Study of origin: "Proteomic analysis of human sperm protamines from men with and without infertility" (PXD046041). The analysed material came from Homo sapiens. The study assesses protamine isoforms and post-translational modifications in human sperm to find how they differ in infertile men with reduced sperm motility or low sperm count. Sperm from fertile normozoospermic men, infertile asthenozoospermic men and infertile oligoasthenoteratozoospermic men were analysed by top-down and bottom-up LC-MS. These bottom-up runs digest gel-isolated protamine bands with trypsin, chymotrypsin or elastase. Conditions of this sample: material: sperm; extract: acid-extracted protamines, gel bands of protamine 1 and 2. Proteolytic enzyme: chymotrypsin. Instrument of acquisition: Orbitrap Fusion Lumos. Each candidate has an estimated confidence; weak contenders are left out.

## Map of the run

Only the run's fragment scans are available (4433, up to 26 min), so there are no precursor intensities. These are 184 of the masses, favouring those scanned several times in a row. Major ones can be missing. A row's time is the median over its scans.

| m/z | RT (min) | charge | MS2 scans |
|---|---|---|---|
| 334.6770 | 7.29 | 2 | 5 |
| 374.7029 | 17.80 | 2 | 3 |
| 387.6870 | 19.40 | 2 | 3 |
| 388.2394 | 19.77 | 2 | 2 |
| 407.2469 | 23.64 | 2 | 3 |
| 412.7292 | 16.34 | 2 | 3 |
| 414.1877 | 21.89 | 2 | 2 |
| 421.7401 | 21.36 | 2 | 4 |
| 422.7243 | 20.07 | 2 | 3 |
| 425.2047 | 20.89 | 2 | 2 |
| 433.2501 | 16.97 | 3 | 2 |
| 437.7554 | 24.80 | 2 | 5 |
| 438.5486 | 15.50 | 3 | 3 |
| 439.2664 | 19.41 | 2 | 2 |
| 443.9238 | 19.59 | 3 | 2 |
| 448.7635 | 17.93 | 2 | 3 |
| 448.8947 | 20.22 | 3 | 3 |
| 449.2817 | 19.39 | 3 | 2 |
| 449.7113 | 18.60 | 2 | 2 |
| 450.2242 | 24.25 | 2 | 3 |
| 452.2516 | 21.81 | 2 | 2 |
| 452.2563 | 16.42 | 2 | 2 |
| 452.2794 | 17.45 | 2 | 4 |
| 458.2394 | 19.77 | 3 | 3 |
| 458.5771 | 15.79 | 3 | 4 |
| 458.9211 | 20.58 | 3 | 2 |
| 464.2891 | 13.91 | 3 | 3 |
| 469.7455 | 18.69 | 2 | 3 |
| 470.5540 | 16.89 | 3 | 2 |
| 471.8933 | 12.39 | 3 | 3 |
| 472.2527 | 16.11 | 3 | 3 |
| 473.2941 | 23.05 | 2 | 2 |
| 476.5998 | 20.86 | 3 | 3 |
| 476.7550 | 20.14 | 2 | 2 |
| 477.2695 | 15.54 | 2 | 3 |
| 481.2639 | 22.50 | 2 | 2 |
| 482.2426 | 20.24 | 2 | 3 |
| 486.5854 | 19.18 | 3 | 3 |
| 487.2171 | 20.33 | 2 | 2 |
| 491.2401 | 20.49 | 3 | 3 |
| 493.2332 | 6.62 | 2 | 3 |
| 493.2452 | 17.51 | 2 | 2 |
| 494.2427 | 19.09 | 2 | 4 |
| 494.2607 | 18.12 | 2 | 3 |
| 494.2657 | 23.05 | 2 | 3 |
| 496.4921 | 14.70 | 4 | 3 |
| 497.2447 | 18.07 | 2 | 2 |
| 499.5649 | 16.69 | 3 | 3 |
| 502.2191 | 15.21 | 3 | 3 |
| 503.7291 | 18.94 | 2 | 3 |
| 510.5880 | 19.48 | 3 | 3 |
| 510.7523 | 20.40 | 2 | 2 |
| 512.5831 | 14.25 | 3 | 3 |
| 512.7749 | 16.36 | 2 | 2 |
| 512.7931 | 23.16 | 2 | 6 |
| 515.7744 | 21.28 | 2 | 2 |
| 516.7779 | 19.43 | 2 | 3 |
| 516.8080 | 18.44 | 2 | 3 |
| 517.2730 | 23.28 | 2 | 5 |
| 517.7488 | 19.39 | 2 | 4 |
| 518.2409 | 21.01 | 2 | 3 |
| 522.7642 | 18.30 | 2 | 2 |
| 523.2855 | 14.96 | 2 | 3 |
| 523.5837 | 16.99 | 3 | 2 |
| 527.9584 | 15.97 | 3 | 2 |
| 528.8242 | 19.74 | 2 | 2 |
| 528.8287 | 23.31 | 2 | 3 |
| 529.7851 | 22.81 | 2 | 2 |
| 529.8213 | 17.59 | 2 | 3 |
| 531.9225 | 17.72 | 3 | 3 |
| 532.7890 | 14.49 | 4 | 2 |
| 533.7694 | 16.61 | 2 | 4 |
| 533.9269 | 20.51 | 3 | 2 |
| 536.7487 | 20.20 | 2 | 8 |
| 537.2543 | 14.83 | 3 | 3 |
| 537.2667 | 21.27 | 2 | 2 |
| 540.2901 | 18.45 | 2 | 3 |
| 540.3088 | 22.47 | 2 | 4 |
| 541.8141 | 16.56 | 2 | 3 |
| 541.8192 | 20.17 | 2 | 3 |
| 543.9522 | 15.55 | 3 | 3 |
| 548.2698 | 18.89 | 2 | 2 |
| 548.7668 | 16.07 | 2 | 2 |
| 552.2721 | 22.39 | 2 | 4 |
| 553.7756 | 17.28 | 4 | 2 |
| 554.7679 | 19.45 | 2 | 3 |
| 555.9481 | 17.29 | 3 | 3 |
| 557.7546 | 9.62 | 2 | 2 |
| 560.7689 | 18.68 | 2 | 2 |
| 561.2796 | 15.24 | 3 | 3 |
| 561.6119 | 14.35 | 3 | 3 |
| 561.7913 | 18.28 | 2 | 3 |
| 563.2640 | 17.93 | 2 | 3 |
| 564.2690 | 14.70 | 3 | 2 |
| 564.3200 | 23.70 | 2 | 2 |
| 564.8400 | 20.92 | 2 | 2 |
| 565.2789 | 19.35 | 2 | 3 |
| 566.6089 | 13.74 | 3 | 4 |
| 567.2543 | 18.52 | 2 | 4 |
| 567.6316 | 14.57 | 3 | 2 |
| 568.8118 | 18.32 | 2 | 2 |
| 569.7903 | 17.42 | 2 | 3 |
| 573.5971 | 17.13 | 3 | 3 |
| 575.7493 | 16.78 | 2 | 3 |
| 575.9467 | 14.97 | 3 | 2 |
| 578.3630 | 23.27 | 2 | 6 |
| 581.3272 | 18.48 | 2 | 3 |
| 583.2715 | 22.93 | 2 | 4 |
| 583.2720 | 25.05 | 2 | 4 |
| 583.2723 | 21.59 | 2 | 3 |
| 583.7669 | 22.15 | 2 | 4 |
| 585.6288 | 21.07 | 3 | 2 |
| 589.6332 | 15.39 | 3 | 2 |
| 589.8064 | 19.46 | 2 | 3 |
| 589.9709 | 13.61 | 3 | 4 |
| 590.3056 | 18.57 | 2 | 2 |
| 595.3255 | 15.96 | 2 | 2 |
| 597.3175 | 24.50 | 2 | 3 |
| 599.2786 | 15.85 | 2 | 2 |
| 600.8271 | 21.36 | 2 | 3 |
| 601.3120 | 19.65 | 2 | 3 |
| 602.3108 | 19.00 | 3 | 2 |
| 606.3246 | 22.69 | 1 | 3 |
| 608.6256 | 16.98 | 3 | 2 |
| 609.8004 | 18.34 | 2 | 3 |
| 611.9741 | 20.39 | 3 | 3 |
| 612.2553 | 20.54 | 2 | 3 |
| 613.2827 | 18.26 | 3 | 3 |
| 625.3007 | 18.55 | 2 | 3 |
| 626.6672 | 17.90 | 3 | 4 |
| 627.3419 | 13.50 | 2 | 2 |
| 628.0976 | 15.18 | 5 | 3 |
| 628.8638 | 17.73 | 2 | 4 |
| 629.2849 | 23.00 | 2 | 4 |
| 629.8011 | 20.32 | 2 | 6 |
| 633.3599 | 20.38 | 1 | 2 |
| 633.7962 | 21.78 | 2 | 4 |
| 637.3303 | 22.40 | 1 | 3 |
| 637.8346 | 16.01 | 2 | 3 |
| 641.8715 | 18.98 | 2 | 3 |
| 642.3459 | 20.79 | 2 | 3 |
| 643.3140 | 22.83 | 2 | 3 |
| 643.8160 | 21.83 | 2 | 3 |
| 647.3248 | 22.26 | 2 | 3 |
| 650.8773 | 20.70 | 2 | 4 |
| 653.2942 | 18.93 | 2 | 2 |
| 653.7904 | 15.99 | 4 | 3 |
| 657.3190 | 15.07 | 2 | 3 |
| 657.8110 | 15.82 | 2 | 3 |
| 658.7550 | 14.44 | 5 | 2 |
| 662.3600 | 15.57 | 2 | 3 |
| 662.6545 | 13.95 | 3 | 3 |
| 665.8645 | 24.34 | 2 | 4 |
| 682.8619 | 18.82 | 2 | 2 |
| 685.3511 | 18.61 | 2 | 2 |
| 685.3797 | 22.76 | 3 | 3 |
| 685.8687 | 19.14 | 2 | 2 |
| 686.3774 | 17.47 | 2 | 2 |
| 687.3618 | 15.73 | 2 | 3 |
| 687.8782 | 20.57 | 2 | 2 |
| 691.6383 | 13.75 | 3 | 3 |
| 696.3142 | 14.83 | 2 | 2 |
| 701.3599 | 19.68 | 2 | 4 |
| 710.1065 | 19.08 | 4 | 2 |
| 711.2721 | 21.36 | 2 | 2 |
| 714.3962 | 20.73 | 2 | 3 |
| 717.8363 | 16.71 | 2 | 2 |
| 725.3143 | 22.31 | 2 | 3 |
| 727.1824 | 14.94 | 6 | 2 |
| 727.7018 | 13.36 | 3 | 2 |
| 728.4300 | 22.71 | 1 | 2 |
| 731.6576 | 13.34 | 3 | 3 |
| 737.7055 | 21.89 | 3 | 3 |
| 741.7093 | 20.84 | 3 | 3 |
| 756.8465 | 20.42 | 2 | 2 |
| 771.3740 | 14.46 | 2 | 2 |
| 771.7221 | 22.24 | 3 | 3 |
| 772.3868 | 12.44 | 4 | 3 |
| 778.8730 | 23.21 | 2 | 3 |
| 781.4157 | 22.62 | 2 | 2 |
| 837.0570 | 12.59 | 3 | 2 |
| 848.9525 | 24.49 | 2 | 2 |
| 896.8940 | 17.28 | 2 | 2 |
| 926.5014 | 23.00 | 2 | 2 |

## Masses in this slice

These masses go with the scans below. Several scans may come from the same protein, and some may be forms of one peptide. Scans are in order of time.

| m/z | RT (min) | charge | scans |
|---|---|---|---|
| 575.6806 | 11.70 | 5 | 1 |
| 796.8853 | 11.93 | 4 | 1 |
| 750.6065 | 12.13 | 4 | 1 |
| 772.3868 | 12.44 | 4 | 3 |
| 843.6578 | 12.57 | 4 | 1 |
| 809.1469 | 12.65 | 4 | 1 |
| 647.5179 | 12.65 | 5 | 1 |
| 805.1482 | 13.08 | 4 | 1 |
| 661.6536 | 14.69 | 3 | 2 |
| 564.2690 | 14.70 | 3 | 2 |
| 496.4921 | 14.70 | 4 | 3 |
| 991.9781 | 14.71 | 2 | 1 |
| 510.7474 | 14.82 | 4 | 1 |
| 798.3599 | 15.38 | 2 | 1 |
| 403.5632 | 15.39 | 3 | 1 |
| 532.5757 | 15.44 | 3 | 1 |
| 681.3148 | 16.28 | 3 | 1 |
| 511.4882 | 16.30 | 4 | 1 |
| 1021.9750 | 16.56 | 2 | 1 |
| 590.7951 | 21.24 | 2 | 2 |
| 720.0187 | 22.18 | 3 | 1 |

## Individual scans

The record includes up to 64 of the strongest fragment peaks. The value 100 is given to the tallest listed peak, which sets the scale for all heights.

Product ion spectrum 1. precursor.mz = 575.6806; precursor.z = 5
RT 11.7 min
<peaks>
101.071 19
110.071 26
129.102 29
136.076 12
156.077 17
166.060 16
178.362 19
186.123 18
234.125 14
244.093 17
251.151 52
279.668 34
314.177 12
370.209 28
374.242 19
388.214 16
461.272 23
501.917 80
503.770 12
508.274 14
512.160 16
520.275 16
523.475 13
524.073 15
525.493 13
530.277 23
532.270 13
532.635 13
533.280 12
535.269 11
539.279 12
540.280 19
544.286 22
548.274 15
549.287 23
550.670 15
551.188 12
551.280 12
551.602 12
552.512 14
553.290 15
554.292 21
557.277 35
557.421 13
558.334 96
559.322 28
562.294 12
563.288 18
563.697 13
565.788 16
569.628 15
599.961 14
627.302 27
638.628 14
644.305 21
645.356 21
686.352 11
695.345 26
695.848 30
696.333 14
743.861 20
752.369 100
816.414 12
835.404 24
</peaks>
Identified fragments:
| m/z | ion |
|---|---|
| 374.242 | y4 |
| 461.272 | y5 +S |
| 558.334 | y6 +P |
| 279.668 | y6++ |
| 645.356 | y7 +S |
| 816.414 | y9 +GN |
| 251.151 | b2 +IH |
| 388.214 | b3 +H |
| 695.345 | b13++ |
| 752.369 | b14++ +N |
| 501.917 | b14+++ |
| 563.288 | b16+++ +PS |
| 644.305 | b18+++ +QD |
| 314.177 | y7-H2O++ |
| 686.352 | b13-H2O++ |
| 743.861 | b14-NH3++ |
| 835.404 | b16-H2O++ |
| 186.123 | internal KG |
| 244.093 | internal QD |
| 370.209 | internal PSGK |
| 101.071 | immonium Q |
| 110.071 | immonium H |
| 695.848 | b13++ M+1 |
Plausible peptides:
  IHHKGGQAHHGTQNPSQDQGNSPSGKGL | strong, 90%
From: Semenogelin-2 (SEMG2, Q02383)

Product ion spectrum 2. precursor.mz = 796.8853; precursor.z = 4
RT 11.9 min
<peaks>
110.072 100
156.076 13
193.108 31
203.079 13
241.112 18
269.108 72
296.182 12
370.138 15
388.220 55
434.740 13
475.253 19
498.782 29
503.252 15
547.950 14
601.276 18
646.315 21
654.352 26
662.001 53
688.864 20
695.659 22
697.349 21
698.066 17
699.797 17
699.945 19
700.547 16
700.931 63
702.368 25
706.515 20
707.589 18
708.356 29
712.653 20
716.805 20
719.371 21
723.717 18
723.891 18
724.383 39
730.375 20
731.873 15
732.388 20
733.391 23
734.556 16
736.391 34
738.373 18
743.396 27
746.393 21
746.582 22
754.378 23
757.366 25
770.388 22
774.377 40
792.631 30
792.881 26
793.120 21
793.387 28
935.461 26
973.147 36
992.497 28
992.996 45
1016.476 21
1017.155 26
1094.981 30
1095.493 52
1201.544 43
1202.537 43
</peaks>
Identified fragments:
| m/z | ion |
|---|---|
| 388.220 | y4 |
| 475.253 | y5 +S |
| 646.315 | y7 +GN |
| 774.377 | y8 +Q |
| 1201.544 | y12 |
| 601.276 | y12++ |
| 1094.981 | y22++ |
| 269.108 | b2 +HM |
| 434.740 | b7++ |
| 498.782 | b8++ +K |
| 723.891 | b13++ |
| 992.497 | b18++ |
| 662.001 | b18+++ |
| 241.112 | a2 |
| 792.631 | prec-NH3++++ |
| 110.072 | immonium H |
| 792.881 | prec-NH3++++ M+1 |
| 992.996 | b18++ M+1 |
| 1202.537 | y12 M+1 |
Plausible peptides:
  HMIVIHHKGGQAHHGTQNPSQDQGNSPSGK | strong, 90%
From: Semenogelin-2 (SEMG2, Q02383)

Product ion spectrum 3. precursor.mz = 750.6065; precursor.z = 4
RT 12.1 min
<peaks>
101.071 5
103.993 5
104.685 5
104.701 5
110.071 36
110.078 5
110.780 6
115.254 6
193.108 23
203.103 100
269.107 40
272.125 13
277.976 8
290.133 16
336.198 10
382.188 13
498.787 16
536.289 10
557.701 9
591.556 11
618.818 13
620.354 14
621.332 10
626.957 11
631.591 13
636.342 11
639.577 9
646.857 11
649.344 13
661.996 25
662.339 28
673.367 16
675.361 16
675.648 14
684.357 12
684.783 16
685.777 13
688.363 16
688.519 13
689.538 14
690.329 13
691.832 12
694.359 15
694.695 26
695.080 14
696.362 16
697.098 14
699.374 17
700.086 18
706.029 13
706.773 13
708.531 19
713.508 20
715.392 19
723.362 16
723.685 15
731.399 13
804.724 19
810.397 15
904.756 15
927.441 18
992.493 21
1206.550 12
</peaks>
Against scan 2, the neutral mass is about 185.12 Da lighter. Recurring here: that scan's b2, b8++, b18++ and b18+++. Shifted by that mass: scan 2's y4 to 203.103 (y2 here), y5 to 290.133 (y3 here).
Identified fragments:
| m/z | ion |
|---|---|
| 203.103 | y2 +PS |
| 290.133 | y3 +S |
| 269.107 | b2 +HM |
| 382.188 | b3 +I |
| 731.399 | b6 +VIH |
| 498.787 | b8++ +HK |
| 992.493 | b18++ |
| 661.996 | b18+++ |
| 694.359 | b19+++ +P |
| 723.362 | b20+++ +S |
| 272.125 | y3-H2O |
| 101.071 | immonium Q |
| 110.071 | immonium H |
| 694.695 | b19+++ M+1 |
Plausible peptides:
  HMIVIHHKGGQAHHGTQNPSQDQGNSPS | strong, 90%
From: Semenogelin-2 (SEMG2, Q02383)

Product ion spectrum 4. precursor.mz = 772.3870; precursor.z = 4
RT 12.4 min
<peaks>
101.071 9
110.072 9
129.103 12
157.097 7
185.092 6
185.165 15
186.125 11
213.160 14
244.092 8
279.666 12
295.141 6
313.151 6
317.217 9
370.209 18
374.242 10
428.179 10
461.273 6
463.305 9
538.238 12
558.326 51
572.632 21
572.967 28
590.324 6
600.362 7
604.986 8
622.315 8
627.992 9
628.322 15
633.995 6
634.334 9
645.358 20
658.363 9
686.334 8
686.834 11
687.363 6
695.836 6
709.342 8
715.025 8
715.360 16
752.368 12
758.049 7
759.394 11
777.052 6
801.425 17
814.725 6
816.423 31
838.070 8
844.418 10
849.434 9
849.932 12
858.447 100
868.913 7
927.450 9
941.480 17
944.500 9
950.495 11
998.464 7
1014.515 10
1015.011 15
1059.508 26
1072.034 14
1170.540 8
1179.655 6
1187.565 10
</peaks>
Relative to scan 1, this peptide measures about 212.15 Da heavier. Shared peaks include that scan's y4, y5, y6, y6++, y7 and y9. Moved by the same mass, divided by the ion's charge: scan 1's b2 to 463.305 (b4 here), b3 to 600.362 (b5 here), b13++ to 801.425 (b15++ here), b14++ to 858.447 (b16++ here), b14+++ to 572.632 (b16+++ here).
Identified fragments:
| m/z | ion |
|---|---|
| 317.217 | y3 +KGL |
| 374.242 | y4 +G |
| 461.273 | y5 +S |
| 558.326 | y6 +P |
| 279.666 | y6++ |
| 645.358 | y7 +S |
| 759.394 | y8 +N |
| 816.423 | y9 +G |
| 1059.508 | y11 +DQ |
| 1187.565 | y12 +Q |
| 686.334 | y14++ +PS |
| 213.160 | b2 +IV |
| 463.305 | b4 +IH |
| 600.362 | b5 +H |
| 658.363 | b12++ |
| 801.425 | b15++ +GTQ |
| 858.447 | b16++ +N |
| 572.632 | b16+++ |
| 604.986 | b17+++ +P |
| 950.495 | b18++ +S |
| 633.995 | b18+++ |
| 1014.515 | b19++ +Q |
| 1072.034 | b20++ +D |
| 715.025 | b20+++ |
| 814.725 | b23+++ +QGN |
| 927.450 | y10-NH3 |
| 1170.540 | y12-NH3 |
| 849.434 | b16-H2O++ |
| 849.932 | b16-NH3++ |
| 941.480 | b18-H2O++ |
| 185.165 | a2 |
| 157.097 | internal PS-CO |
| 185.092 | internal PS |
| 186.125 | internal KG |
| 244.092 | internal QD |
| 295.141 | internal PSQ-H2O |
| 313.151 | internal PSQ |
| 370.209 | internal PSGK |
| 428.179 | internal PSQD |
| 101.071 | immonium Q |
| 110.072 | immonium H |
| 572.967 | b16+++ M+1 |
| 634.334 | b18+++ M+1 |
| 686.834 | y14++ M+1 |
| 715.360 | b20+++ M+1 |
| 1015.011 | b19++ M+1 |
Plausible peptides:
  IVIHHKGGQAHHGTQNPSQDQGNSPSGKGL | very strong, 99%
From: Semenogelin-2 (SEMG2, Q02383)

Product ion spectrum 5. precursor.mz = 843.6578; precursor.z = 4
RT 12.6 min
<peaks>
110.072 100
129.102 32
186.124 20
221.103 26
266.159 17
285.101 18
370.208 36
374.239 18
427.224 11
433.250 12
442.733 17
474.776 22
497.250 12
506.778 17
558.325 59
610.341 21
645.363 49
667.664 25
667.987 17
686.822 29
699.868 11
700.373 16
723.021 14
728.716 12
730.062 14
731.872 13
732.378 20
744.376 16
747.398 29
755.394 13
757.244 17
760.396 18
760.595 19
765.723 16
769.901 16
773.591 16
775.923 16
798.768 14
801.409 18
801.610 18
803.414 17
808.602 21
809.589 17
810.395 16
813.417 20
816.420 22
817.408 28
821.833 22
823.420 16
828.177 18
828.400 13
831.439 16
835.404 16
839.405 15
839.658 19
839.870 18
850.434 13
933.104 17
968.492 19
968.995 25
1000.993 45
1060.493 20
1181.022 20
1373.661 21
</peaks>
Relative to scan 4, this peptide measures about 285.08 Da heavier. Recurring here: that scan's y4, y6 and y7.
Identified fragments:
| m/z | ion |
|---|---|
| 374.239 | y4 |
| 558.325 | y6 +PS |
| 645.363 | y7 +S |
| 760.396 | y8 +N(+0.98) |
| 817.408 | y9 +G |
| 1060.493 | y11 +DQ |
| 686.822 | y14++ +PSQ |
| 285.101 | b2 +HM(+15.99) |
| 497.250 | b4 +IV |
| 610.341 | b5 +I |
| 747.398 | b6 +H |
| 442.733 | b7++ +H |
| 506.778 | b8++ +K |
| 731.872 | b13++ |
| 221.103 | b2-CH4SO |
| 839.405 | prec-NH3++++ |
| 370.208 | internal PSGK |
| 110.072 | immonium H |
| 732.378 | b13++ M+1 |
| 839.658 | prec-NH3++++ M+1 |
Plausible peptides:
  HM(+15.99)IVIHHKGGQAHHGTQNPSQDQGN(+0.98)SPSGKGL | moderate, 65%
  HM(+15.99)IVIHHKGGQAHHGTQNPSQDQ(+0.98)GNSPSGKGL | very weak, 15%
  anything else | very weak, 20%
Positional isomers that this scan does not fully resolve.
From: Semenogelin-2 (SEMG2, Q02383), if the peptide is right

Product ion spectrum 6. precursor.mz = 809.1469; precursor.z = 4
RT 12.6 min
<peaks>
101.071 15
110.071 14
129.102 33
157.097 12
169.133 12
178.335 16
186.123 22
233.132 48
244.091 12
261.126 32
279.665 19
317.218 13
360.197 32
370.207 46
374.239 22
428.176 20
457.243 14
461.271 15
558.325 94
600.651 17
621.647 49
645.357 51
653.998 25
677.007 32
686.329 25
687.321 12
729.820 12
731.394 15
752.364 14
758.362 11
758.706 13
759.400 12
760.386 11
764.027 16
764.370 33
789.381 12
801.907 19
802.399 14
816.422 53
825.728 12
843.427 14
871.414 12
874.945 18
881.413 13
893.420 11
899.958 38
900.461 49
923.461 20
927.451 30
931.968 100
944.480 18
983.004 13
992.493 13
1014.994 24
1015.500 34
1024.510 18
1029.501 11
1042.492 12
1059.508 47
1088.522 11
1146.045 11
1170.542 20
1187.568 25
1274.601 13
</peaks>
Relative to scan 4, the neutral mass is about 147.04 Da heavier. Shared peaks include scan 4's y6, y6++, y7, y8, y9, y11, y12 and y14++. Shifted by that mass, divided by the ion's charge: that scan's b2 to 360.197 (b3 here), b15++ to 874.945 (b16++ here), b16++ to 931.968 (b17++ here), b16+++ to 621.647 (b17+++ here), b17+++ to 653.998 (b18+++ here).
Identified fragments:
| m/z | ion |
|---|---|
| 317.218 | y3 +KGL |
| 374.239 | y4 +G |
| 461.271 | y5 +S |
| 558.325 | y6 +P |
| 279.665 | y6++ |
| 645.357 | y7 +S |
| 759.400 | y8 +N |
| 816.422 | y9 +G |
| 944.480 | y10 +Q |
| 1059.508 | y11 +D |
| 1187.568 | y12 +Q |
| 1274.601 | y13 +S |
| 686.329 | y14++ +P |
| 1029.501 | y30+++ |
| 261.126 | b2 +M(+15.99)I |
| 360.197 | b3 +V |
| 760.386 | b14++ |
| 874.945 | b16++ +TQ |
| 931.968 | b17++ +N |
| 621.647 | b17+++ |
| 653.998 | b18+++ +P |
| 764.027 | b21+++ +SQD |
| 825.728 | b23+++ +QG |
| 927.451 | y10-NH3 |
| 1042.492 | y11-NH3 |
| 1170.542 | y12-NH3 |
| 801.907 | b15-H2O++ |
| 802.399 | b15-NH3++ |
| 923.461 | b17-NH3++ |
| 1014.994 | b19-H2O++ |
| 1015.500 | b19-NH3++ |
| 233.132 | a2 |
| 186.123 | internal KG |
| 244.091 | internal QD |
| 370.207 | internal PSGK |
| 428.176 | internal PSQD |
| 101.071 | immonium Q |
| 110.071 | immonium H |
Plausible peptides:
  M(+15.99)IVIHHKGGQAHHGTQNPSQDQGNSPSGKGL | very strong, 99%
From: Semenogelin-2 (SEMG2, Q02383)

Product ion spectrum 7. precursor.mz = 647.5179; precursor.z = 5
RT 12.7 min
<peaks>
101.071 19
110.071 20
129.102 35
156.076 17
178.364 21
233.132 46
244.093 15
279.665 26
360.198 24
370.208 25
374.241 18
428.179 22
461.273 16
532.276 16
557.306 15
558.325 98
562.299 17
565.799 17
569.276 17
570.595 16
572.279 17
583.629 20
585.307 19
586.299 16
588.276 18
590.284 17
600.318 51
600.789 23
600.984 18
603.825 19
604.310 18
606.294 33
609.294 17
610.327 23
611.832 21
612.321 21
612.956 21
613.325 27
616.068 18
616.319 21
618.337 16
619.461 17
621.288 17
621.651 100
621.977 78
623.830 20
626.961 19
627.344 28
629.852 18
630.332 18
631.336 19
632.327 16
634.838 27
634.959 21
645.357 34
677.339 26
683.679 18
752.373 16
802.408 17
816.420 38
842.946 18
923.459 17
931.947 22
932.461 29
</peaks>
Same neutral mass as scan 6, at another charge and at about the same time. Shared peaks include scan 6's b3, b17+++, y4, y5, y6, y6++, y7 and y9.
Identified fragments:
| m/z | ion |
|---|---|
| 374.241 | y4 |
| 461.273 | y5 +S |
| 558.325 | y6 +P |
| 279.665 | y6++ |
| 645.357 | y7 +S |
| 816.420 | y9 +GN |
| 360.198 | b3 +M(+15.99)IV |
| 583.629 | b16+++ |
| 621.651 | b17+++ +N |
| 627.344 | y7-H2O |
| 586.299 | b11-NH3++ |
| 802.408 | b15-NH3++ |
| 923.459 | b17-NH3++ |
| 233.132 | a2 |
| 370.208 | internal PSGK |
| 428.179 | internal PSQD |
| 101.071 | immonium Q |
| 110.071 | immonium H |
Plausible peptides:
  M(+15.99)IVIHHKGGQAHHGTQNPSQDQGNSPSGKGL | strong, 90%
From: Semenogelin-2 (SEMG2, Q02383)

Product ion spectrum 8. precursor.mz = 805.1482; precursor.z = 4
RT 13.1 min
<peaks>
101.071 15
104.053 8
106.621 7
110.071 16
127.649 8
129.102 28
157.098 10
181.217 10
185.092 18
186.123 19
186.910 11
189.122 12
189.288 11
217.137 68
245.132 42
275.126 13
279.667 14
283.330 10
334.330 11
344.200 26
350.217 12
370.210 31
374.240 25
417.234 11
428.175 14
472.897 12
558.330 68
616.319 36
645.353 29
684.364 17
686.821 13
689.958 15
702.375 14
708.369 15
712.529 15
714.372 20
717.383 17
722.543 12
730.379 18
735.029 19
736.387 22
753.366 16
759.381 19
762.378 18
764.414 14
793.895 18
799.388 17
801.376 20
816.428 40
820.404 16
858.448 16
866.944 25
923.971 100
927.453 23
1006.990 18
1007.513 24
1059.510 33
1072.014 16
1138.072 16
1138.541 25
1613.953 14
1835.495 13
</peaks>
Compared with scan 7, the neutral mass is about 15.99 Da lighter. The peaks in common include that scan's y4, y6, y6++, y7 and y9. Shifted by that mass, divided by the ion's charge: scan 7's b3 to 344.200, b17+++ to 616.319.
Identified fragments:
| m/z | ion |
|---|---|
| 189.122 | y2 +GL |
| 374.240 | y4 +GK |
| 558.330 | y6 +PS |
| 279.667 | y6++ |
| 645.353 | y7 +S |
| 816.428 | y9 +GN |
| 1059.510 | y11 +DQ |
| 245.132 | b2 +MI |
| 344.200 | b3 +V |
| 866.944 | b16++ |
| 923.971 | b17++ +N |
| 616.319 | b17+++ |
| 801.376 | b22+++ |
| 820.404 | b23+++ +G |
| 799.388 | y9-NH3 |
| 927.453 | y10-NH3 |
| 793.895 | b15-H2O++ |
| 1006.990 | b19-H2O++ |
| 1007.513 | b19-NH3++ |
| 217.137 | a2 |
| 157.098 | internal PS-CO |
| 185.092 | internal PS |
| 186.123 | internal KG |
| 275.126 | internal HH |
| 350.217 | internal VIH |
| 370.210 | internal PSGK |
| 428.175 | internal PSQD |
| 101.071 | immonium Q |
| 104.053 | immonium M |
| 110.071 | immonium H |
Plausible peptides:
  MIVIHHKGGQAHHGTQNPSQDQGNSPSGKGL | strong, 90%
From: Semenogelin-2 (SEMG2, Q02383)

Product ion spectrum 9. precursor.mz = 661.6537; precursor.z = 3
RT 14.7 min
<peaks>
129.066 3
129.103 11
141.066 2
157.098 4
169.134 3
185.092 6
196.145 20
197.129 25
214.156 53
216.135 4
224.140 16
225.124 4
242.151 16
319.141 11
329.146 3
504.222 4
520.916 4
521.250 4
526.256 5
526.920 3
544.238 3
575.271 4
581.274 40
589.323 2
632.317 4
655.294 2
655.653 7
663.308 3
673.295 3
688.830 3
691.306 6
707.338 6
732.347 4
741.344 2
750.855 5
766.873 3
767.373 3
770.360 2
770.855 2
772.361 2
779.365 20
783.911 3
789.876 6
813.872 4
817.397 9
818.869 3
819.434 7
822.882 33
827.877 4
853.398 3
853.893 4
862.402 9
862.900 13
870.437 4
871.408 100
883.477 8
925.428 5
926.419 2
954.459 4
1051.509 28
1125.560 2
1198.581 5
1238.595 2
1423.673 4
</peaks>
Identified fragments:
| m/z | ion |
|---|---|
| 319.141 | y2 +HY |
| 504.222 | y4 +GQ |
| 632.317 | y5 +K |
| 817.397 | y7 +GQ |
| 954.459 | y8 +H |
| 1051.509 | y9 +P |
| 526.256 | y9++ |
| 1198.581 | y10 +F |
| 707.338 | y12++ +SQ |
| 750.855 | y13++ +S |
| 779.365 | y14++ +G |
| 822.882 | y15++ +S |
| 871.408 | y16++ +P |
| 581.274 | y16+++ |
| 242.151 | b2 +QL |
| 770.360 | y14-H2O++ |
| 770.855 | y14-NH3++ |
| 813.872 | y15-H2O++ |
| 862.402 | y16-H2O++ |
| 862.900 | y16-NH3++ |
| 224.140 | b2-H2O |
| 225.124 | b2-NH3 |
| 767.373 | b8-H2O |
| 575.271 | b11-NH3++ |
| 214.156 | a2 |
| 655.653 | prec-H2O+++ |
| 157.098 | internal PS-CO |
| 185.092 | internal PS |
| 329.146 | internal PSGS |
| 544.238 | internal PSGSSQ |
Plausible peptides:
  QLPSGSSQFPHGQKGQHY | very strong, 99%
From: Semenogelin-2 (SEMG2, Q02383)

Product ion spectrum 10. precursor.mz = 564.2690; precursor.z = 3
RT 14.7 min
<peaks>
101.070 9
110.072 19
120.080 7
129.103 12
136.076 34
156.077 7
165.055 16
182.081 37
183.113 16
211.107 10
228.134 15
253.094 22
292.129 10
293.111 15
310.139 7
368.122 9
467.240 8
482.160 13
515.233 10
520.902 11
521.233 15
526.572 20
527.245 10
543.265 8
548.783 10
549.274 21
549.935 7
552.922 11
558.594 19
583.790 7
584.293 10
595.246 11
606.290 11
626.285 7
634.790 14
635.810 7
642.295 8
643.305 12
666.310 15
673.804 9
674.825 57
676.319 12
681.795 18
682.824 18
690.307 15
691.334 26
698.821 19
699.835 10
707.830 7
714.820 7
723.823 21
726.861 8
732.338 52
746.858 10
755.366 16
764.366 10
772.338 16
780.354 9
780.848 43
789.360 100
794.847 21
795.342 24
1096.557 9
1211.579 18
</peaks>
Identified fragments:
| m/z | ion |
|---|---|
| 182.081 | y1 +Y |
| 310.139 | y2 +Q |
| 1096.557 | y8 |
| 548.783 | y8++ |
| 1211.579 | y9 +D |
| 606.290 | y9++ |
| 674.825 | y10++ +H |
| 732.338 | y11++ +D |
| 789.360 | y12++ +N |
| 526.572 | y12+++ |
| 228.134 | b2 +IN |
| 595.246 | b5 +DHD |
| 583.790 | b9++ |
| 691.334 | b11++ +SQ |
| 755.366 | b12++ +Q |
| 292.129 | y2-H2O |
| 293.111 | y2-NH3 |
| 666.310 | y10-NH3++ |
| 723.823 | y11-NH3++ |
| 780.354 | y12-H2O++ |
| 780.848 | y12-NH3++ |
| 211.107 | b2-NH3 |
| 682.824 | b11-NH3++ |
| 746.858 | b12-NH3++ |
| 558.594 | prec-NH3+++ |
| 253.094 | internal DH |
| 368.122 | internal DHD |
| 482.160 | internal NDHD |
| 101.070 | immonium Q |
| 110.072 | immonium H |
| 136.076 | immonium Y |
| 584.293 | b9++ M+1 |
Plausible peptides:
  INDHDWTRKSQQY | very strong, 99%
From: Semenogelin-2 (SEMG2, Q02383)

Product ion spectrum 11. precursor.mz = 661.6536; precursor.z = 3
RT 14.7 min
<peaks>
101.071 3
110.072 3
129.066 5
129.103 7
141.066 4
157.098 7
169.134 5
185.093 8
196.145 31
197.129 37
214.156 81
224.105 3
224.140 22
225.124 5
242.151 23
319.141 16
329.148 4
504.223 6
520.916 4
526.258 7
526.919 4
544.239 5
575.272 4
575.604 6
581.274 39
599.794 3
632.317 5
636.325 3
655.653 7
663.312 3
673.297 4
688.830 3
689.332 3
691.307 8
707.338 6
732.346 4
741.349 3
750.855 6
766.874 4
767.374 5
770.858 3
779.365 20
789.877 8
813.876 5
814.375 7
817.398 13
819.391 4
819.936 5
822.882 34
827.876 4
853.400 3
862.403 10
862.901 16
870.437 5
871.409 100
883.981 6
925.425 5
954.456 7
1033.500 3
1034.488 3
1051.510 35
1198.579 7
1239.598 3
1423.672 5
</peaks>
The same precursor as scan 9 and at about the same time. Shared peaks include that scan's y9++, y10, y12++, y13++, y14++, y15++, y16++ and y16+++.
Identified fragments:
| m/z | ion |
|---|---|
| 319.141 | y2 +HY |
| 224.105 | y3++ +Q |
| 504.223 | y4 +G |
| 632.317 | y5 +K |
| 817.398 | y7 +GQ |
| 954.456 | y8 +H |
| 1051.510 | y9 +P |
| 526.258 | y9++ |
| 1198.579 | y10 +F |
| 599.794 | y10++ |
| 707.338 | y12++ +SQ |
| 750.855 | y13++ +S |
| 779.365 | y14++ +G |
| 822.882 | y15++ +S |
| 871.409 | y16++ +P |
| 581.274 | y16+++ |
| 242.151 | b2 +QL |
| 1034.488 | y9-NH3 |
| 770.858 | y14-NH3++ |
| 813.876 | y15-H2O++ |
| 814.375 | y15-NH3++ |
| 862.403 | y16-H2O++ |
| 862.901 | y16-NH3++ |
| 224.140 | b2-H2O |
| 225.124 | b2-NH3 |
| 767.374 | b8-H2O |
| 575.272 | b11-NH3++ |
| 101.071 | a1 |
| 214.156 | a2 |
| 655.653 | prec-H2O+++ |
| 157.098 | internal PS-CO |
| 185.093 | internal PS |
| 329.148 | internal PSGS |
| 544.239 | internal PSGSSQ |
| 110.072 | immonium H |
Plausible peptides:
  QLPSGSSQFPHGQKGQHY | very strong, 99%
From: Semenogelin-2 (SEMG2, Q02383)

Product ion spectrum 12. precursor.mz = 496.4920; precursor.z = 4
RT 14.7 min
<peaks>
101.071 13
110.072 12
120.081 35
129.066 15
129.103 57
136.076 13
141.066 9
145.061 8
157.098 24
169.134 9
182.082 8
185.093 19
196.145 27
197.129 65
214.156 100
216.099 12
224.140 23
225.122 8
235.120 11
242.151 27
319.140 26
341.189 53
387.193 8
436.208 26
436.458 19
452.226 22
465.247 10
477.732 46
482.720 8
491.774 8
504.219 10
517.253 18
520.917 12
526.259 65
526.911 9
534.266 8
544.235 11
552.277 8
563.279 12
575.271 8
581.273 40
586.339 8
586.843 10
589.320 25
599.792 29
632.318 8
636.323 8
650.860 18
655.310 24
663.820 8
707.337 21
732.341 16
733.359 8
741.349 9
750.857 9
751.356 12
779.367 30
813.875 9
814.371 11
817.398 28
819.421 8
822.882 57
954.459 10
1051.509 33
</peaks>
The same neutral mass as scan 11, in a different charge state and at about the same time. The peaks in common include that scan's y9, y9++, y10++, y12++, y13++, y14++, y15++ and y16+++.
Identified fragments:
| m/z | ion |
|---|---|
| 182.082 | y1 +Y |
| 319.140 | y2 +H |
| 504.219 | y4 +GQ |
| 632.318 | y5 +K |
| 817.398 | y7 +GQ |
| 954.459 | y8 +H |
| 477.732 | y8++ |
| 1051.509 | y9 +P |
| 526.259 | y9++ |
| 599.792 | y10++ +F |
| 663.820 | y11++ +Q |
| 707.337 | y12++ +S |
| 750.857 | y13++ +S |
| 779.367 | y14++ +G |
| 822.882 | y15++ +S |
| 581.273 | y16+++ +P |
| 436.208 | y16++++ |
| 242.151 | b2 +QL |
| 655.310 | y11-NH3++ |
| 813.875 | y15-H2O++ |
| 814.371 | y15-NH3++ |
| 224.140 | b2-H2O |
| 225.122 | b2-NH3 |
| 465.247 | b5-H2O |
| 552.277 | b6-H2O |
| 575.271 | b11-NH3++ |
| 101.071 | a1 |
| 214.156 | a2 |
| 145.061 | internal SG |
| 157.098 | internal PS-CO |
| 185.093 | internal PS |
| 216.099 | internal SQ |
| 235.120 | internal PH |
| 544.235 | internal PSGSSQ |
| 110.072 | immonium H |
| 120.081 | immonium F |
| 136.076 | immonium Y |
| 436.458 | y16++++ M+1 |
| 751.356 | y13++ M+1 |
Plausible peptides:
  QLPSGSSQFPHGQKGQHY | very strong, 99%
From: Semenogelin-2 (SEMG2, Q02383)

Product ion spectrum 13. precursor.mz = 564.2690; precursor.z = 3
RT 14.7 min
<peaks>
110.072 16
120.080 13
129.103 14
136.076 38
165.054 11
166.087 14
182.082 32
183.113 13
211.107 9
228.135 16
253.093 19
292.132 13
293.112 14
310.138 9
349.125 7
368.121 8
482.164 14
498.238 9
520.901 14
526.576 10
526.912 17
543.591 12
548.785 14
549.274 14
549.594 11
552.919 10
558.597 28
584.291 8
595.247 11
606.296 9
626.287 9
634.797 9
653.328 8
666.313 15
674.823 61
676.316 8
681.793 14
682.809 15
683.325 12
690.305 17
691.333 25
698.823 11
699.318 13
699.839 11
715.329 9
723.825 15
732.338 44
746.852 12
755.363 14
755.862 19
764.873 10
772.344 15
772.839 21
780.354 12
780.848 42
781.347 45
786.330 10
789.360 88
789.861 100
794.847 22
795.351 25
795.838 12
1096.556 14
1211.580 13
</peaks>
The same precursor as scan 10 and at about the same time. Shared peaks include scan 10's y8, y8++, y9, y9++, y10++, y11++, y12++ and y12+++.
Identified fragments:
| m/z | ion |
|---|---|
| 182.082 | y1 +Y |
| 310.138 | y2 +Q |
| 653.328 | y5 +KSQ |
| 1096.556 | y8 +WTR |
| 548.785 | y8++ |
| 1211.580 | y9 +D |
| 606.296 | y9++ |
| 674.823 | y10++ +H |
| 732.338 | y11++ +D |
| 789.360 | y12++ +N |
| 526.576 | y12+++ |
| 228.135 | b2 +IN |
| 595.247 | b5 +DHD |
| 691.333 | b11++ |
| 755.363 | b12++ +Q |
| 292.132 | y2-H2O |
| 293.112 | y2-NH3 |
| 666.313 | y10-NH3++ |
| 723.825 | y11-NH3++ |
| 780.354 | y12-H2O++ |
| 780.848 | y12-NH3++ |
| 211.107 | b2-NH3 |
| 746.852 | b12-NH3++ |
| 558.597 | prec-NH3+++ |
| 253.093 | internal DH |
| 368.121 | internal DHD |
| 482.164 | internal NDHD |
| 110.072 | immonium H |
| 136.076 | immonium Y |
| 526.912 | y12+++ M+1 |
| 755.862 | b12++ M+1 |
| 781.347 | y12-NH3++ M+1 |
| 789.861 | y12++ M+1 |
Plausible peptides:
  INDHDWTRKSQQY | very strong, 99%
From: Semenogelin-2 (SEMG2, Q02383)

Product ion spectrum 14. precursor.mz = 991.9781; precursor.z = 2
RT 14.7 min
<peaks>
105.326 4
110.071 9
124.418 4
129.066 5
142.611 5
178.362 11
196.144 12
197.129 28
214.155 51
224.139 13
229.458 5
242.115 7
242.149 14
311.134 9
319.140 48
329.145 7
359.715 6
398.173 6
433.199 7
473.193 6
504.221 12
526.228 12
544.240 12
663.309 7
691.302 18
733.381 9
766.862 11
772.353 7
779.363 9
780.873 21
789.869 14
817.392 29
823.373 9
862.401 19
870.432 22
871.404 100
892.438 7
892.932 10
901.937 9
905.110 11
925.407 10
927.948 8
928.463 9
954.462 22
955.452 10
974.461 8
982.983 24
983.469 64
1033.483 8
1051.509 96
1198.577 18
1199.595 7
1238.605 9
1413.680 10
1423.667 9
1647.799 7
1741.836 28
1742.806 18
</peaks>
Same neutral mass as scan 9, at another charge and at about the same time. Recurring here: scan 9's y2, y4, y7, y8, y9, y10, y14++ and y16++.
Identified fragments:
| m/z | ion |
|---|---|
| 319.140 | y2 +HY |
| 504.221 | y4 +GQ |
| 817.392 | y7 +GQK |
| 954.462 | y8 +H |
| 1051.509 | y9 +P |
| 1198.577 | y10 +F |
| 1413.680 | y12 +SQ |
| 779.363 | y14++ +GS |
| 871.404 | y16++ +PS |
| 927.948 | y17++ +L |
| 242.149 | b2 +QL |
| 862.401 | y16-H2O++ |
| 224.139 | b2-H2O |
| 1647.799 | b16-NH3 |
| 892.438 | b17-H2O++ |
| 892.932 | b17-NH3++ |
| 214.155 | a2 |
| 982.983 | prec-H2O++ |
| 983.469 | prec-NH3++ |
| 242.115 | internal PSG |
| 329.145 | internal PSGS |
| 544.240 | internal PSGSSQ |
| 110.071 | immonium H |
Plausible peptides:
  QLPSGSSQFPHGQKGQHY | very strong, 99%
From: Semenogelin-2 (SEMG2, Q02383)

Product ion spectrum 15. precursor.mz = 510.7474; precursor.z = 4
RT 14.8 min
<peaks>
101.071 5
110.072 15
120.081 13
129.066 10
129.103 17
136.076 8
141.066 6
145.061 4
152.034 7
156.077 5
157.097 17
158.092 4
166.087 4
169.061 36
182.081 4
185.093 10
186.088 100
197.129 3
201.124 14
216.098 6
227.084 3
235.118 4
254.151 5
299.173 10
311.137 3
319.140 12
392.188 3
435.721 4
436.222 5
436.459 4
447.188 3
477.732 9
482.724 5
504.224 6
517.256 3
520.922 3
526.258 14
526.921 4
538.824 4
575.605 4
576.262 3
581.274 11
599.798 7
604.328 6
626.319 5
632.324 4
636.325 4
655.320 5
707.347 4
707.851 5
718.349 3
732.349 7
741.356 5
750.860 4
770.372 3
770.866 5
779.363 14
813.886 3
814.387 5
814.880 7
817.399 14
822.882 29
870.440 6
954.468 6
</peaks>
Against scan 14, this peptide measures about 57.02 Da heavier. The peaks in common include scan 14's y2, y4, y7, y8 and y14++. Shifted by that mass: scan 14's b2 to 299.173 (b3 here).
Identified fragments:
| m/z | ion |
|---|---|
| 182.081 | y1 +Y |
| 319.140 | y2 +H |
| 504.224 | y4 +GQ |
| 632.324 | y5 +K |
| 817.399 | y7 +GQ |
| 954.468 | y8 +H |
| 477.732 | y8++ |
| 526.258 | y9++ +P |
| 599.798 | y10++ +F |
| 707.347 | y12++ +SQ |
| 750.860 | y13++ +S |
| 779.363 | y14++ +G |
| 822.882 | y15++ +S |
| 581.274 | y16+++ +P |
| 186.088 | b2 +GQ |
| 299.173 | b3 +L |
| 655.320 | y11-NH3++ |
| 770.372 | y14-H2O++ |
| 813.886 | y15-H2O++ |
| 169.061 | b2-NH3 |
| 158.092 | a2 |
| 145.061 | internal SG |
| 157.097 | internal PS-CO |
| 185.093 | internal PS |
| 216.098 | internal SQ |
| 235.118 | internal PH |
| 101.071 | immonium Q |
| 110.072 | immonium H |
| 120.081 | immonium F |
| 136.076 | immonium Y |
| 707.851 | y12++ M+1 |
| 814.387 | y15-H2O++ M+1 |
Plausible peptides:
  GQLPSGSSQFPHGQKGQHY | very strong, 99%
From: Semenogelin-2 (SEMG2, Q02383)

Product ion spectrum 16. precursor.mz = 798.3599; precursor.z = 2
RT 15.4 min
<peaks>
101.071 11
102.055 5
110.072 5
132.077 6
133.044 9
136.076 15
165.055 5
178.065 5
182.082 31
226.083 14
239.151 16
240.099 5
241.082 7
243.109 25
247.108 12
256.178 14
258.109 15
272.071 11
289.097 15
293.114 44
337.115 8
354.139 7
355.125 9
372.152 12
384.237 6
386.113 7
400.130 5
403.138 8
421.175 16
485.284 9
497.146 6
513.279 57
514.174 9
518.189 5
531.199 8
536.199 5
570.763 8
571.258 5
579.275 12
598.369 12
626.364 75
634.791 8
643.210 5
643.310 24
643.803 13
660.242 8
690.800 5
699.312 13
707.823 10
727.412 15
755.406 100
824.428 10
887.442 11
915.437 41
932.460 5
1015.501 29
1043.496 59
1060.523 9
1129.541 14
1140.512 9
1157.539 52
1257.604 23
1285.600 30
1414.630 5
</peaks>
Identified fragments:
| m/z | ion |
|---|---|
| 182.082 | y1 +Y |
| 256.178 | b2 +VR |
| 384.237 | b3 +Q |
| 513.279 | b4 +E |
| 626.364 | b5 +I |
| 755.406 | b6 +E |
| 915.437 | b7 +C(+57.02) |
| 1043.496 | b8 +Q |
| 1157.539 | b9 +N |
| 579.275 | b9++ |
| 1285.600 | b10 +Q |
| 1414.630 | b11 +E |
| 707.823 | b11++ |
| 293.114 | y2-H2O |
| 421.175 | y3-H2O |
| 536.199 | y4-NH3 |
| 239.151 | b2-NH3 |
| 1140.512 | b9-NH3 |
| 570.763 | b9-NH3++ |
| 634.791 | b10-NH3++ |
| 699.312 | b11-NH3++ |
| 485.284 | a4 |
| 598.369 | a5 |
| 727.412 | a6 |
| 887.442 | a7 |
| 1015.501 | a8 |
| 1129.541 | a9 |
| 1257.604 | a10 |
| 240.099 | internal QE-H2O |
| 243.109 | internal QN |
| 258.109 | internal QE |
| 289.097 | internal C(+57.02)Q |
| 354.139 | internal NQE-H2O |
| 372.152 | internal NQE |
| 403.138 | internal C(+57.02)QN |
| 531.199 | internal C(+57.02)QNQ |
| 101.071 | immonium Q |
| 102.055 | immonium E |
| 133.044 | immonium C(cam) |
| 136.076 | immonium Y |
Plausible peptides:
  VRQEIEC(+57.02)QNQEY | very strong, 99%
From: Keratin, type I cytoskeletal 9 (KRT9, P35527) (or a close relative), a common contaminant

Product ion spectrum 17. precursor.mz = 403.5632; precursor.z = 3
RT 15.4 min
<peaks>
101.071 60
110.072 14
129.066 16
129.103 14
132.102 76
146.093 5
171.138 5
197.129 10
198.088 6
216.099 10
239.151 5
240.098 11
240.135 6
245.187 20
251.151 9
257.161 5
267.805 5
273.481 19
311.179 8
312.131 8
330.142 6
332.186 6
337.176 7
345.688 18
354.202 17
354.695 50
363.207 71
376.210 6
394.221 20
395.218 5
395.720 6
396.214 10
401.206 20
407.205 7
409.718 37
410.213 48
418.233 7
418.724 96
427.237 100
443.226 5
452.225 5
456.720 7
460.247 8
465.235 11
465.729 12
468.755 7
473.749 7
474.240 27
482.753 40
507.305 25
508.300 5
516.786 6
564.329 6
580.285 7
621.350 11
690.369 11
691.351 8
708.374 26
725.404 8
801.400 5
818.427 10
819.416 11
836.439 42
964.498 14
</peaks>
Identified fragments:
| m/z | ion |
|---|---|
| 132.102 | y1 +L |
| 245.187 | y2 +L |
| 257.161 | b2 +KQ |
| 394.221 | b3 +H |
| 507.305 | b4 +L |
| 564.329 | b5 +G |
| 621.350 | b6 +G |
| 311.179 | b6++ |
| 708.374 | b7 +S |
| 354.695 | b7++ |
| 836.439 | b8 +Q |
| 418.724 | b8++ |
| 964.498 | b9 +Q |
| 482.753 | b9++ |
| 239.151 | b2-H2O |
| 240.135 | b2-NH3 |
| 376.210 | b3-H2O |
| 690.369 | b7-H2O |
| 691.351 | b7-NH3 |
| 345.688 | b7-H2O++ |
| 818.427 | b8-H2O |
| 819.416 | b8-NH3 |
| 409.718 | b8-H2O++ |
| 410.213 | b8-NH3++ |
| 473.749 | b9-H2O++ |
| 474.240 | b9-NH3++ |
| 198.088 | internal SQ-H2O |
| 216.099 | internal SQ |
| 251.151 | internal HL |
| 330.142 | internal GGSQ |
| 101.071 | immonium Q |
| 110.072 | immonium H |
Plausible peptides:
  KQHLGGSQQLL | very strong, 99%
From: Semenogelin-2 (SEMG2, Q02383)

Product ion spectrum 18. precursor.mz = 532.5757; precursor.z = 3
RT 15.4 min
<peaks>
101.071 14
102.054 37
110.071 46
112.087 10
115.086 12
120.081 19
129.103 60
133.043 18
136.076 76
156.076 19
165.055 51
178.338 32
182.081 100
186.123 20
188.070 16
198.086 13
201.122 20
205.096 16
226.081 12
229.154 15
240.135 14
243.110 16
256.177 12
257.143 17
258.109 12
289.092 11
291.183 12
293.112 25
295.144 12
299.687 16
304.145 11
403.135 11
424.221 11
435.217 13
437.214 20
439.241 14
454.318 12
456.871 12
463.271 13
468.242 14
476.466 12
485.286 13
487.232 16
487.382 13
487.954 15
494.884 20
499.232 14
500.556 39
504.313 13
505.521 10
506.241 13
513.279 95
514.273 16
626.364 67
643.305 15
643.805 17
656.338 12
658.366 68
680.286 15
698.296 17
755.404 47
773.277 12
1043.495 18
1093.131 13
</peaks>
The same neutral mass as scan 16, in a different charge state and at about the same time. The peaks in common include scan 16's b2, b4, b5, b6, b8 and y1.
Identified fragments:
| m/z | ion |
|---|---|
| 182.081 | y1 +Y |
| 256.177 | b2 +VR |
| 513.279 | b4 +QE |
| 257.143 | b4++ |
| 626.364 | b5 +I |
| 755.404 | b6 +E |
| 1043.495 | b8 +C(+57.02)Q |
| 643.305 | b10++ +NQ |
| 293.112 | y2-H2O |
| 485.286 | a4 |
| 101.071 | immonium Q |
| 102.054 | immonium E |
| 112.087 | immonium R-NH3 |
| 133.043 | immonium C(cam) |
| 136.076 | immonium Y |
| 643.805 | b10++ M+1 |
Plausible peptides:
  VRQEIEC(+57.02)QNQEY | very strong, 99%
From: Keratin, type I cytoskeletal 9 (KRT9, P35527) (or a close relative), a common contaminant

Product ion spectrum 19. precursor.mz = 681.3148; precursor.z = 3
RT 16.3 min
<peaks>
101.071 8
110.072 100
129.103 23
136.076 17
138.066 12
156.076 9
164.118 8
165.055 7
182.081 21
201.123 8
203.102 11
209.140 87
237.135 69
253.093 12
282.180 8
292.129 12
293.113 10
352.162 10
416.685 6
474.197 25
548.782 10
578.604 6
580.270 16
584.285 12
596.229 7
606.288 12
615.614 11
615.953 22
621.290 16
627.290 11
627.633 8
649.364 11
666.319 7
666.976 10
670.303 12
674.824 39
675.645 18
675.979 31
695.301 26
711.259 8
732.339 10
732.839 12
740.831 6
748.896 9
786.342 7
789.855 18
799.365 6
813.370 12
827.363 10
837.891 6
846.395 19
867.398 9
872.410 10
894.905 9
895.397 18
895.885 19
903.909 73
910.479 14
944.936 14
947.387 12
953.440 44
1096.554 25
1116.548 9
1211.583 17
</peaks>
Against scan 10, the neutral mass is about 351.14 Da heavier. Recurring here: scan 10's y1, y8, y8++, y9, y10++ and y11++.
Identified fragments:
| m/z | ion |
|---|---|
| 182.081 | y1 +Y |
| 910.479 | y7 |
| 1096.554 | y8 +W |
| 548.782 | y8++ |
| 1211.583 | y9 +D |
| 674.824 | y10++ +H |
| 732.339 | y11++ +D |
| 237.135 | b2 +HV |
| 352.162 | b3 +D |
| 292.129 | y2-H2O |
| 293.113 | y2-NH3 |
| 894.905 | y14-NH3++ |
| 813.370 | b7-H2O |
| 209.140 | a2 |
| 675.645 | prec-NH3+++ |
| 253.093 | internal DH |
| 101.071 | immonium Q |
| 110.072 | immonium H |
| 136.076 | immonium Y |
| 675.979 | prec-NH3+++ M+1 |
| 732.839 | y11++ M+1 |
Plausible peptides:
  HVDINDHDWTRKSQQY | strong, 90%
From: Semenogelin-2 (SEMG2, Q02383)

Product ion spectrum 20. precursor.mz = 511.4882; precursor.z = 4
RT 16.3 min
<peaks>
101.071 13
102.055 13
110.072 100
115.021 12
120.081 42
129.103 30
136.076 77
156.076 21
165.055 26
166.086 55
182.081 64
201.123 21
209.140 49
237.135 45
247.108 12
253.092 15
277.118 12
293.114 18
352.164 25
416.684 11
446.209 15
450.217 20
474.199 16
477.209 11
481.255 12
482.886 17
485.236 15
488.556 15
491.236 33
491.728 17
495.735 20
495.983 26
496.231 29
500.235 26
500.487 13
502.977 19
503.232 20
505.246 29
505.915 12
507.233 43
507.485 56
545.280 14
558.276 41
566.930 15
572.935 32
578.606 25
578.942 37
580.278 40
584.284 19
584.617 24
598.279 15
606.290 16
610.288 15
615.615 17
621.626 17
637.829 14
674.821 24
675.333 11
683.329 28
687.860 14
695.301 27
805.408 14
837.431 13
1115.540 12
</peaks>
Compared with scan 19, the neutral mass is about 1.00 Da heavier. Recurring here: scan 19's b2, b3, y1 and y10++.
Identified fragments:
| m/z | ion |
|---|---|
| 182.081 | y1 +Y |
| 606.290 | y9++ |
| 674.821 | y10++ +H |
| 450.217 | y10+++ |
| 488.556 | y11+++ +D |
| 237.135 | b2 +HV |
| 352.164 | b3 +D |
| 580.278 | b5 +IN(+0.98) |
| 695.301 | b6 +D |
| 416.684 | b7++ +H |
| 474.199 | b8++ +D |
| 578.606 | b14+++ |
| 293.114 | y2-NH3 |
| 209.140 | a2 |
| 507.233 | prec-NH3++++ |
| 101.071 | immonium Q |
| 110.072 | immonium H |
| 136.076 | immonium Y |
| 507.485 | prec-NH3++++ M+1 |
| 578.942 | b14+++ M+1 |
Plausible peptides:
  HVDIN(+0.98)DHDWTRKSQQY | strong, 95%
From: Semenogelin-2 (SEMG2, Q02383)

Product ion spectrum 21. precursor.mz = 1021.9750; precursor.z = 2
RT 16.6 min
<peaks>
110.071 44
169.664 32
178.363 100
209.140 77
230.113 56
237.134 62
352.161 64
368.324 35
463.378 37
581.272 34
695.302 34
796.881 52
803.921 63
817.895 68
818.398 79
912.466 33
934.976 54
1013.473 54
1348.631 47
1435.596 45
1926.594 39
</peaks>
Identified fragments:
| m/z | ion |
|---|---|
| 1348.631 | y10 |
| 237.134 | b2 +HV |
| 352.161 | b3 +D |
| 695.302 | b6 +IN(+0.98)D |
| 209.140 | a2 |
| 1013.473 | prec-NH3++ |
| 110.071 | immonium H |
Plausible peptides:
  HVDIN(+0.98)DHDWTRKSQQY | very weak, 35%
  HVDINDHDWTRKSQQY selected as M+1 | very weak, 20%
  anything else | weak, 45%
Deamidation and a 13C precursor both add about 1 Da.
From: Semenogelin-2 (SEMG2, Q02383), if the peptide is right

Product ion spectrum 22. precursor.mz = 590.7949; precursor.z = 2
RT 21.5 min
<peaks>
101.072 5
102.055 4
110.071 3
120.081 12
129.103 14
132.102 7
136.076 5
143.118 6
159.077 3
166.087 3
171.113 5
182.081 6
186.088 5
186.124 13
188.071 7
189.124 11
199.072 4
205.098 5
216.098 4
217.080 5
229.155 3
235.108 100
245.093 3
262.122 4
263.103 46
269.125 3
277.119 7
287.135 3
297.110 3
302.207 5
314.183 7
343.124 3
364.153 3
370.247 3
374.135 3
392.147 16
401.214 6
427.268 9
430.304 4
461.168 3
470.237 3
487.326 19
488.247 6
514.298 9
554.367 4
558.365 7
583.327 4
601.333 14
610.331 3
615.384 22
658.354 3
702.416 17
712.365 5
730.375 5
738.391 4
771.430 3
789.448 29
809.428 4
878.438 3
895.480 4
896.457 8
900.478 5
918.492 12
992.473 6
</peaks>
Identified fragments:
| m/z | ion |
|---|---|
| 132.102 | y1 +L |
| 189.124 | y2 +G |
| 302.207 | y3 +I |
| 430.304 | y4 +K |
| 487.326 | y5 +G |
| 558.365 | y6 +A |
| 615.384 | y7 +G |
| 702.416 | y8 +S |
| 789.448 | y9 +S |
| 918.492 | y10 +E |
| 263.103 | b2 +DF |
| 392.147 | b3 +E |
| 992.473 | b10 |
| 171.113 | y2-H2O |
| 900.478 | y10-H2O |
| 245.093 | b2-H2O |
| 374.135 | b3-H2O |
| 461.168 | b4-H2O |
| 235.108 | a2 |
| 364.153 | a3 |
| 186.088 | internal GAG |
| 186.124 | internal GK |
| 216.098 | internal SGA |
| 277.119 | internal FE |
| 314.183 | internal GAGK |
| 370.247 | internal AGKI |
| 102.055 | immonium E |
| 120.081 | immonium F |
Plausible peptides:
  DFESSGAGKIGL | very strong, 99%
From: Keratin, type I cytoskeletal 9 (KRT9, P35527) (or a close relative), a common contaminant

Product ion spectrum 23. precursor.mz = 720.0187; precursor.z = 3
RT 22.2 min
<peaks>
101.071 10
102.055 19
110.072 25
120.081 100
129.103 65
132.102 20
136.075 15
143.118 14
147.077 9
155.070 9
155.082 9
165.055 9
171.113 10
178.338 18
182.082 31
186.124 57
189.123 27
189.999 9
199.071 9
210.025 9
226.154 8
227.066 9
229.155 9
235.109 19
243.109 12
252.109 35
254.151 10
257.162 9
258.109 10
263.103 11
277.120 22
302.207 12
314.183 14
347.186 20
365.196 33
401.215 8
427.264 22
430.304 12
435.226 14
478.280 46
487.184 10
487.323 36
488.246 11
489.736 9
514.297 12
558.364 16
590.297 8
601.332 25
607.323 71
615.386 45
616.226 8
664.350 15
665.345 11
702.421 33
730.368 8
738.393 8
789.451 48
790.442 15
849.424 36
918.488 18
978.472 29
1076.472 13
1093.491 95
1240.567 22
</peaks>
Compared with scan 22, this peptide measures about 977.46 Da heavier. Recurring here: that scan's y3, y4, y5, y6, y7, y8, y9 and y10. Moved by the same mass: that scan's b2 to 1240.567 (b11 here).
Identified fragments:
| m/z | ion |
|---|---|
| 132.102 | y1 +L |
| 189.123 | y2 +G |
| 302.207 | y3 +I |
| 430.304 | y4 +K |
| 487.323 | y5 +G |
| 558.364 | y6 +A |
| 615.386 | y7 +G |
| 702.421 | y8 +S |
| 789.451 | y9 +S |
| 918.488 | y10 +E |
| 252.109 | b2 +HN |
| 365.196 | b3 +L |
| 478.280 | b4 +L |
| 607.323 | b5 +E |
| 664.350 | b6 +G |
| 849.424 | b8 +GQ |
| 978.472 | b9 +E |
| 489.736 | b9++ |
| 1093.491 | b10 +D |
| 1240.567 | b11 +F |
| 171.113 | y2-H2O |
| 347.186 | b3-H2O |
| 590.297 | b5-NH3 |
| 1076.472 | b10-NH3 |
| 186.124 | internal GK |
| 235.109 | internal DF-CO |
| 243.109 | internal GGQ |
| 257.162 | internal AGK |
| 258.109 | internal QE |
| 263.103 | internal DF |
| 277.120 | internal FE |
| 314.183 | internal GAGK |
| 101.071 | immonium Q |
| 102.055 | immonium E |
| 110.072 | immonium H |
| 120.081 | immonium F |
Plausible peptides:
  HNLLEGGQEDFESSGAGKIGL | very strong, 99%
From: Keratin, type I cytoskeletal 9 (KRT9, P35527) (or a close relative), a common contaminant

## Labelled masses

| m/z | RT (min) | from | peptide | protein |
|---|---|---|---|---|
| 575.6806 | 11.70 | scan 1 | IHHKGGQAHHGTQNPSQDQGNSPSGKGL | SEMG2 |
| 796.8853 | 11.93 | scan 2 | HMIVIHHKGGQAHHGTQNPSQDQGNSPSGK | SEMG2 |
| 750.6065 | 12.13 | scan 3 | HMIVIHHKGGQAHHGTQNPSQDQGNSPS | SEMG2 |
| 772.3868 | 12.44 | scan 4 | IVIHHKGGQAHHGTQNPSQDQGNSPSGKGL | SEMG2 |
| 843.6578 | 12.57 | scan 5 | HM(+15.99)IVIHHKGGQAHHGTQNPSQDQGN(+0.98)SPSGKGL (uncertain) | SEMG2, if the peptide is right |
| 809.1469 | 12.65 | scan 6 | M(+15.99)IVIHHKGGQAHHGTQNPSQDQGNSPSGKGL | SEMG2 |
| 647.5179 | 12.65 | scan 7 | M(+15.99)IVIHHKGGQAHHGTQNPSQDQGNSPSGKGL | SEMG2 |
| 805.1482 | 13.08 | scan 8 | MIVIHHKGGQAHHGTQNPSQDQGNSPSGKGL | SEMG2 |
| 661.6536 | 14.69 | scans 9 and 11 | QLPSGSSQFPHGQKGQHY | SEMG2 |
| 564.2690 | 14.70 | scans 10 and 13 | INDHDWTRKSQQY | SEMG2 |
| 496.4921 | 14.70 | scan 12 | QLPSGSSQFPHGQKGQHY | SEMG2 |
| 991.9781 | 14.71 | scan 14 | QLPSGSSQFPHGQKGQHY | SEMG2 |
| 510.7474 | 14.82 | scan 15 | GQLPSGSSQFPHGQKGQHY | SEMG2 |
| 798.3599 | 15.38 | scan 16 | VRQEIEC(+57.02)QNQEY | KRT9 (or a close relative), a contaminant |
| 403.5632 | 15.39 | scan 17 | KQHLGGSQQLL | SEMG2 |
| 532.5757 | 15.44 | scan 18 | VRQEIEC(+57.02)QNQEY | KRT9 (or a close relative), a contaminant |
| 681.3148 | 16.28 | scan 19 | HVDINDHDWTRKSQQY | SEMG2 |
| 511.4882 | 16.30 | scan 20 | HVDIN(+0.98)DHDWTRKSQQY | SEMG2 |
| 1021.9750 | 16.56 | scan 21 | HVDIN(+0.98)DHDWTRKSQQY (only a guess) | SEMG2, if the peptide is right |
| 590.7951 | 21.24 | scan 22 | DFESSGAGKIGL | KRT9 (or a close relative), a contaminant |
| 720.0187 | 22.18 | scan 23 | HNLLEGGQEDFESSGAGKIGL | KRT9 (or a close relative), a contaminant |

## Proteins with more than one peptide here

- Scans 1, 2, 3, 4, 6, 7, 8, 9, 10, 11, 12, 13, 14, 15, 17, 19 and 20: 10 peptides of Semenogelin-2 (SEMG2, Q02383). These scans cover residues 30-48, 70-85, 97-107 and 124-155 of its 582 residues. Scans 5 and 21 may belong here too.
- Scans 16, 18, 22 and 23: 3 peptides of Keratin, type I cytoskeletal 9 (KRT9, P35527), a common contaminant. These scans cover residues 426-437 and 455-475 of its 623 residues.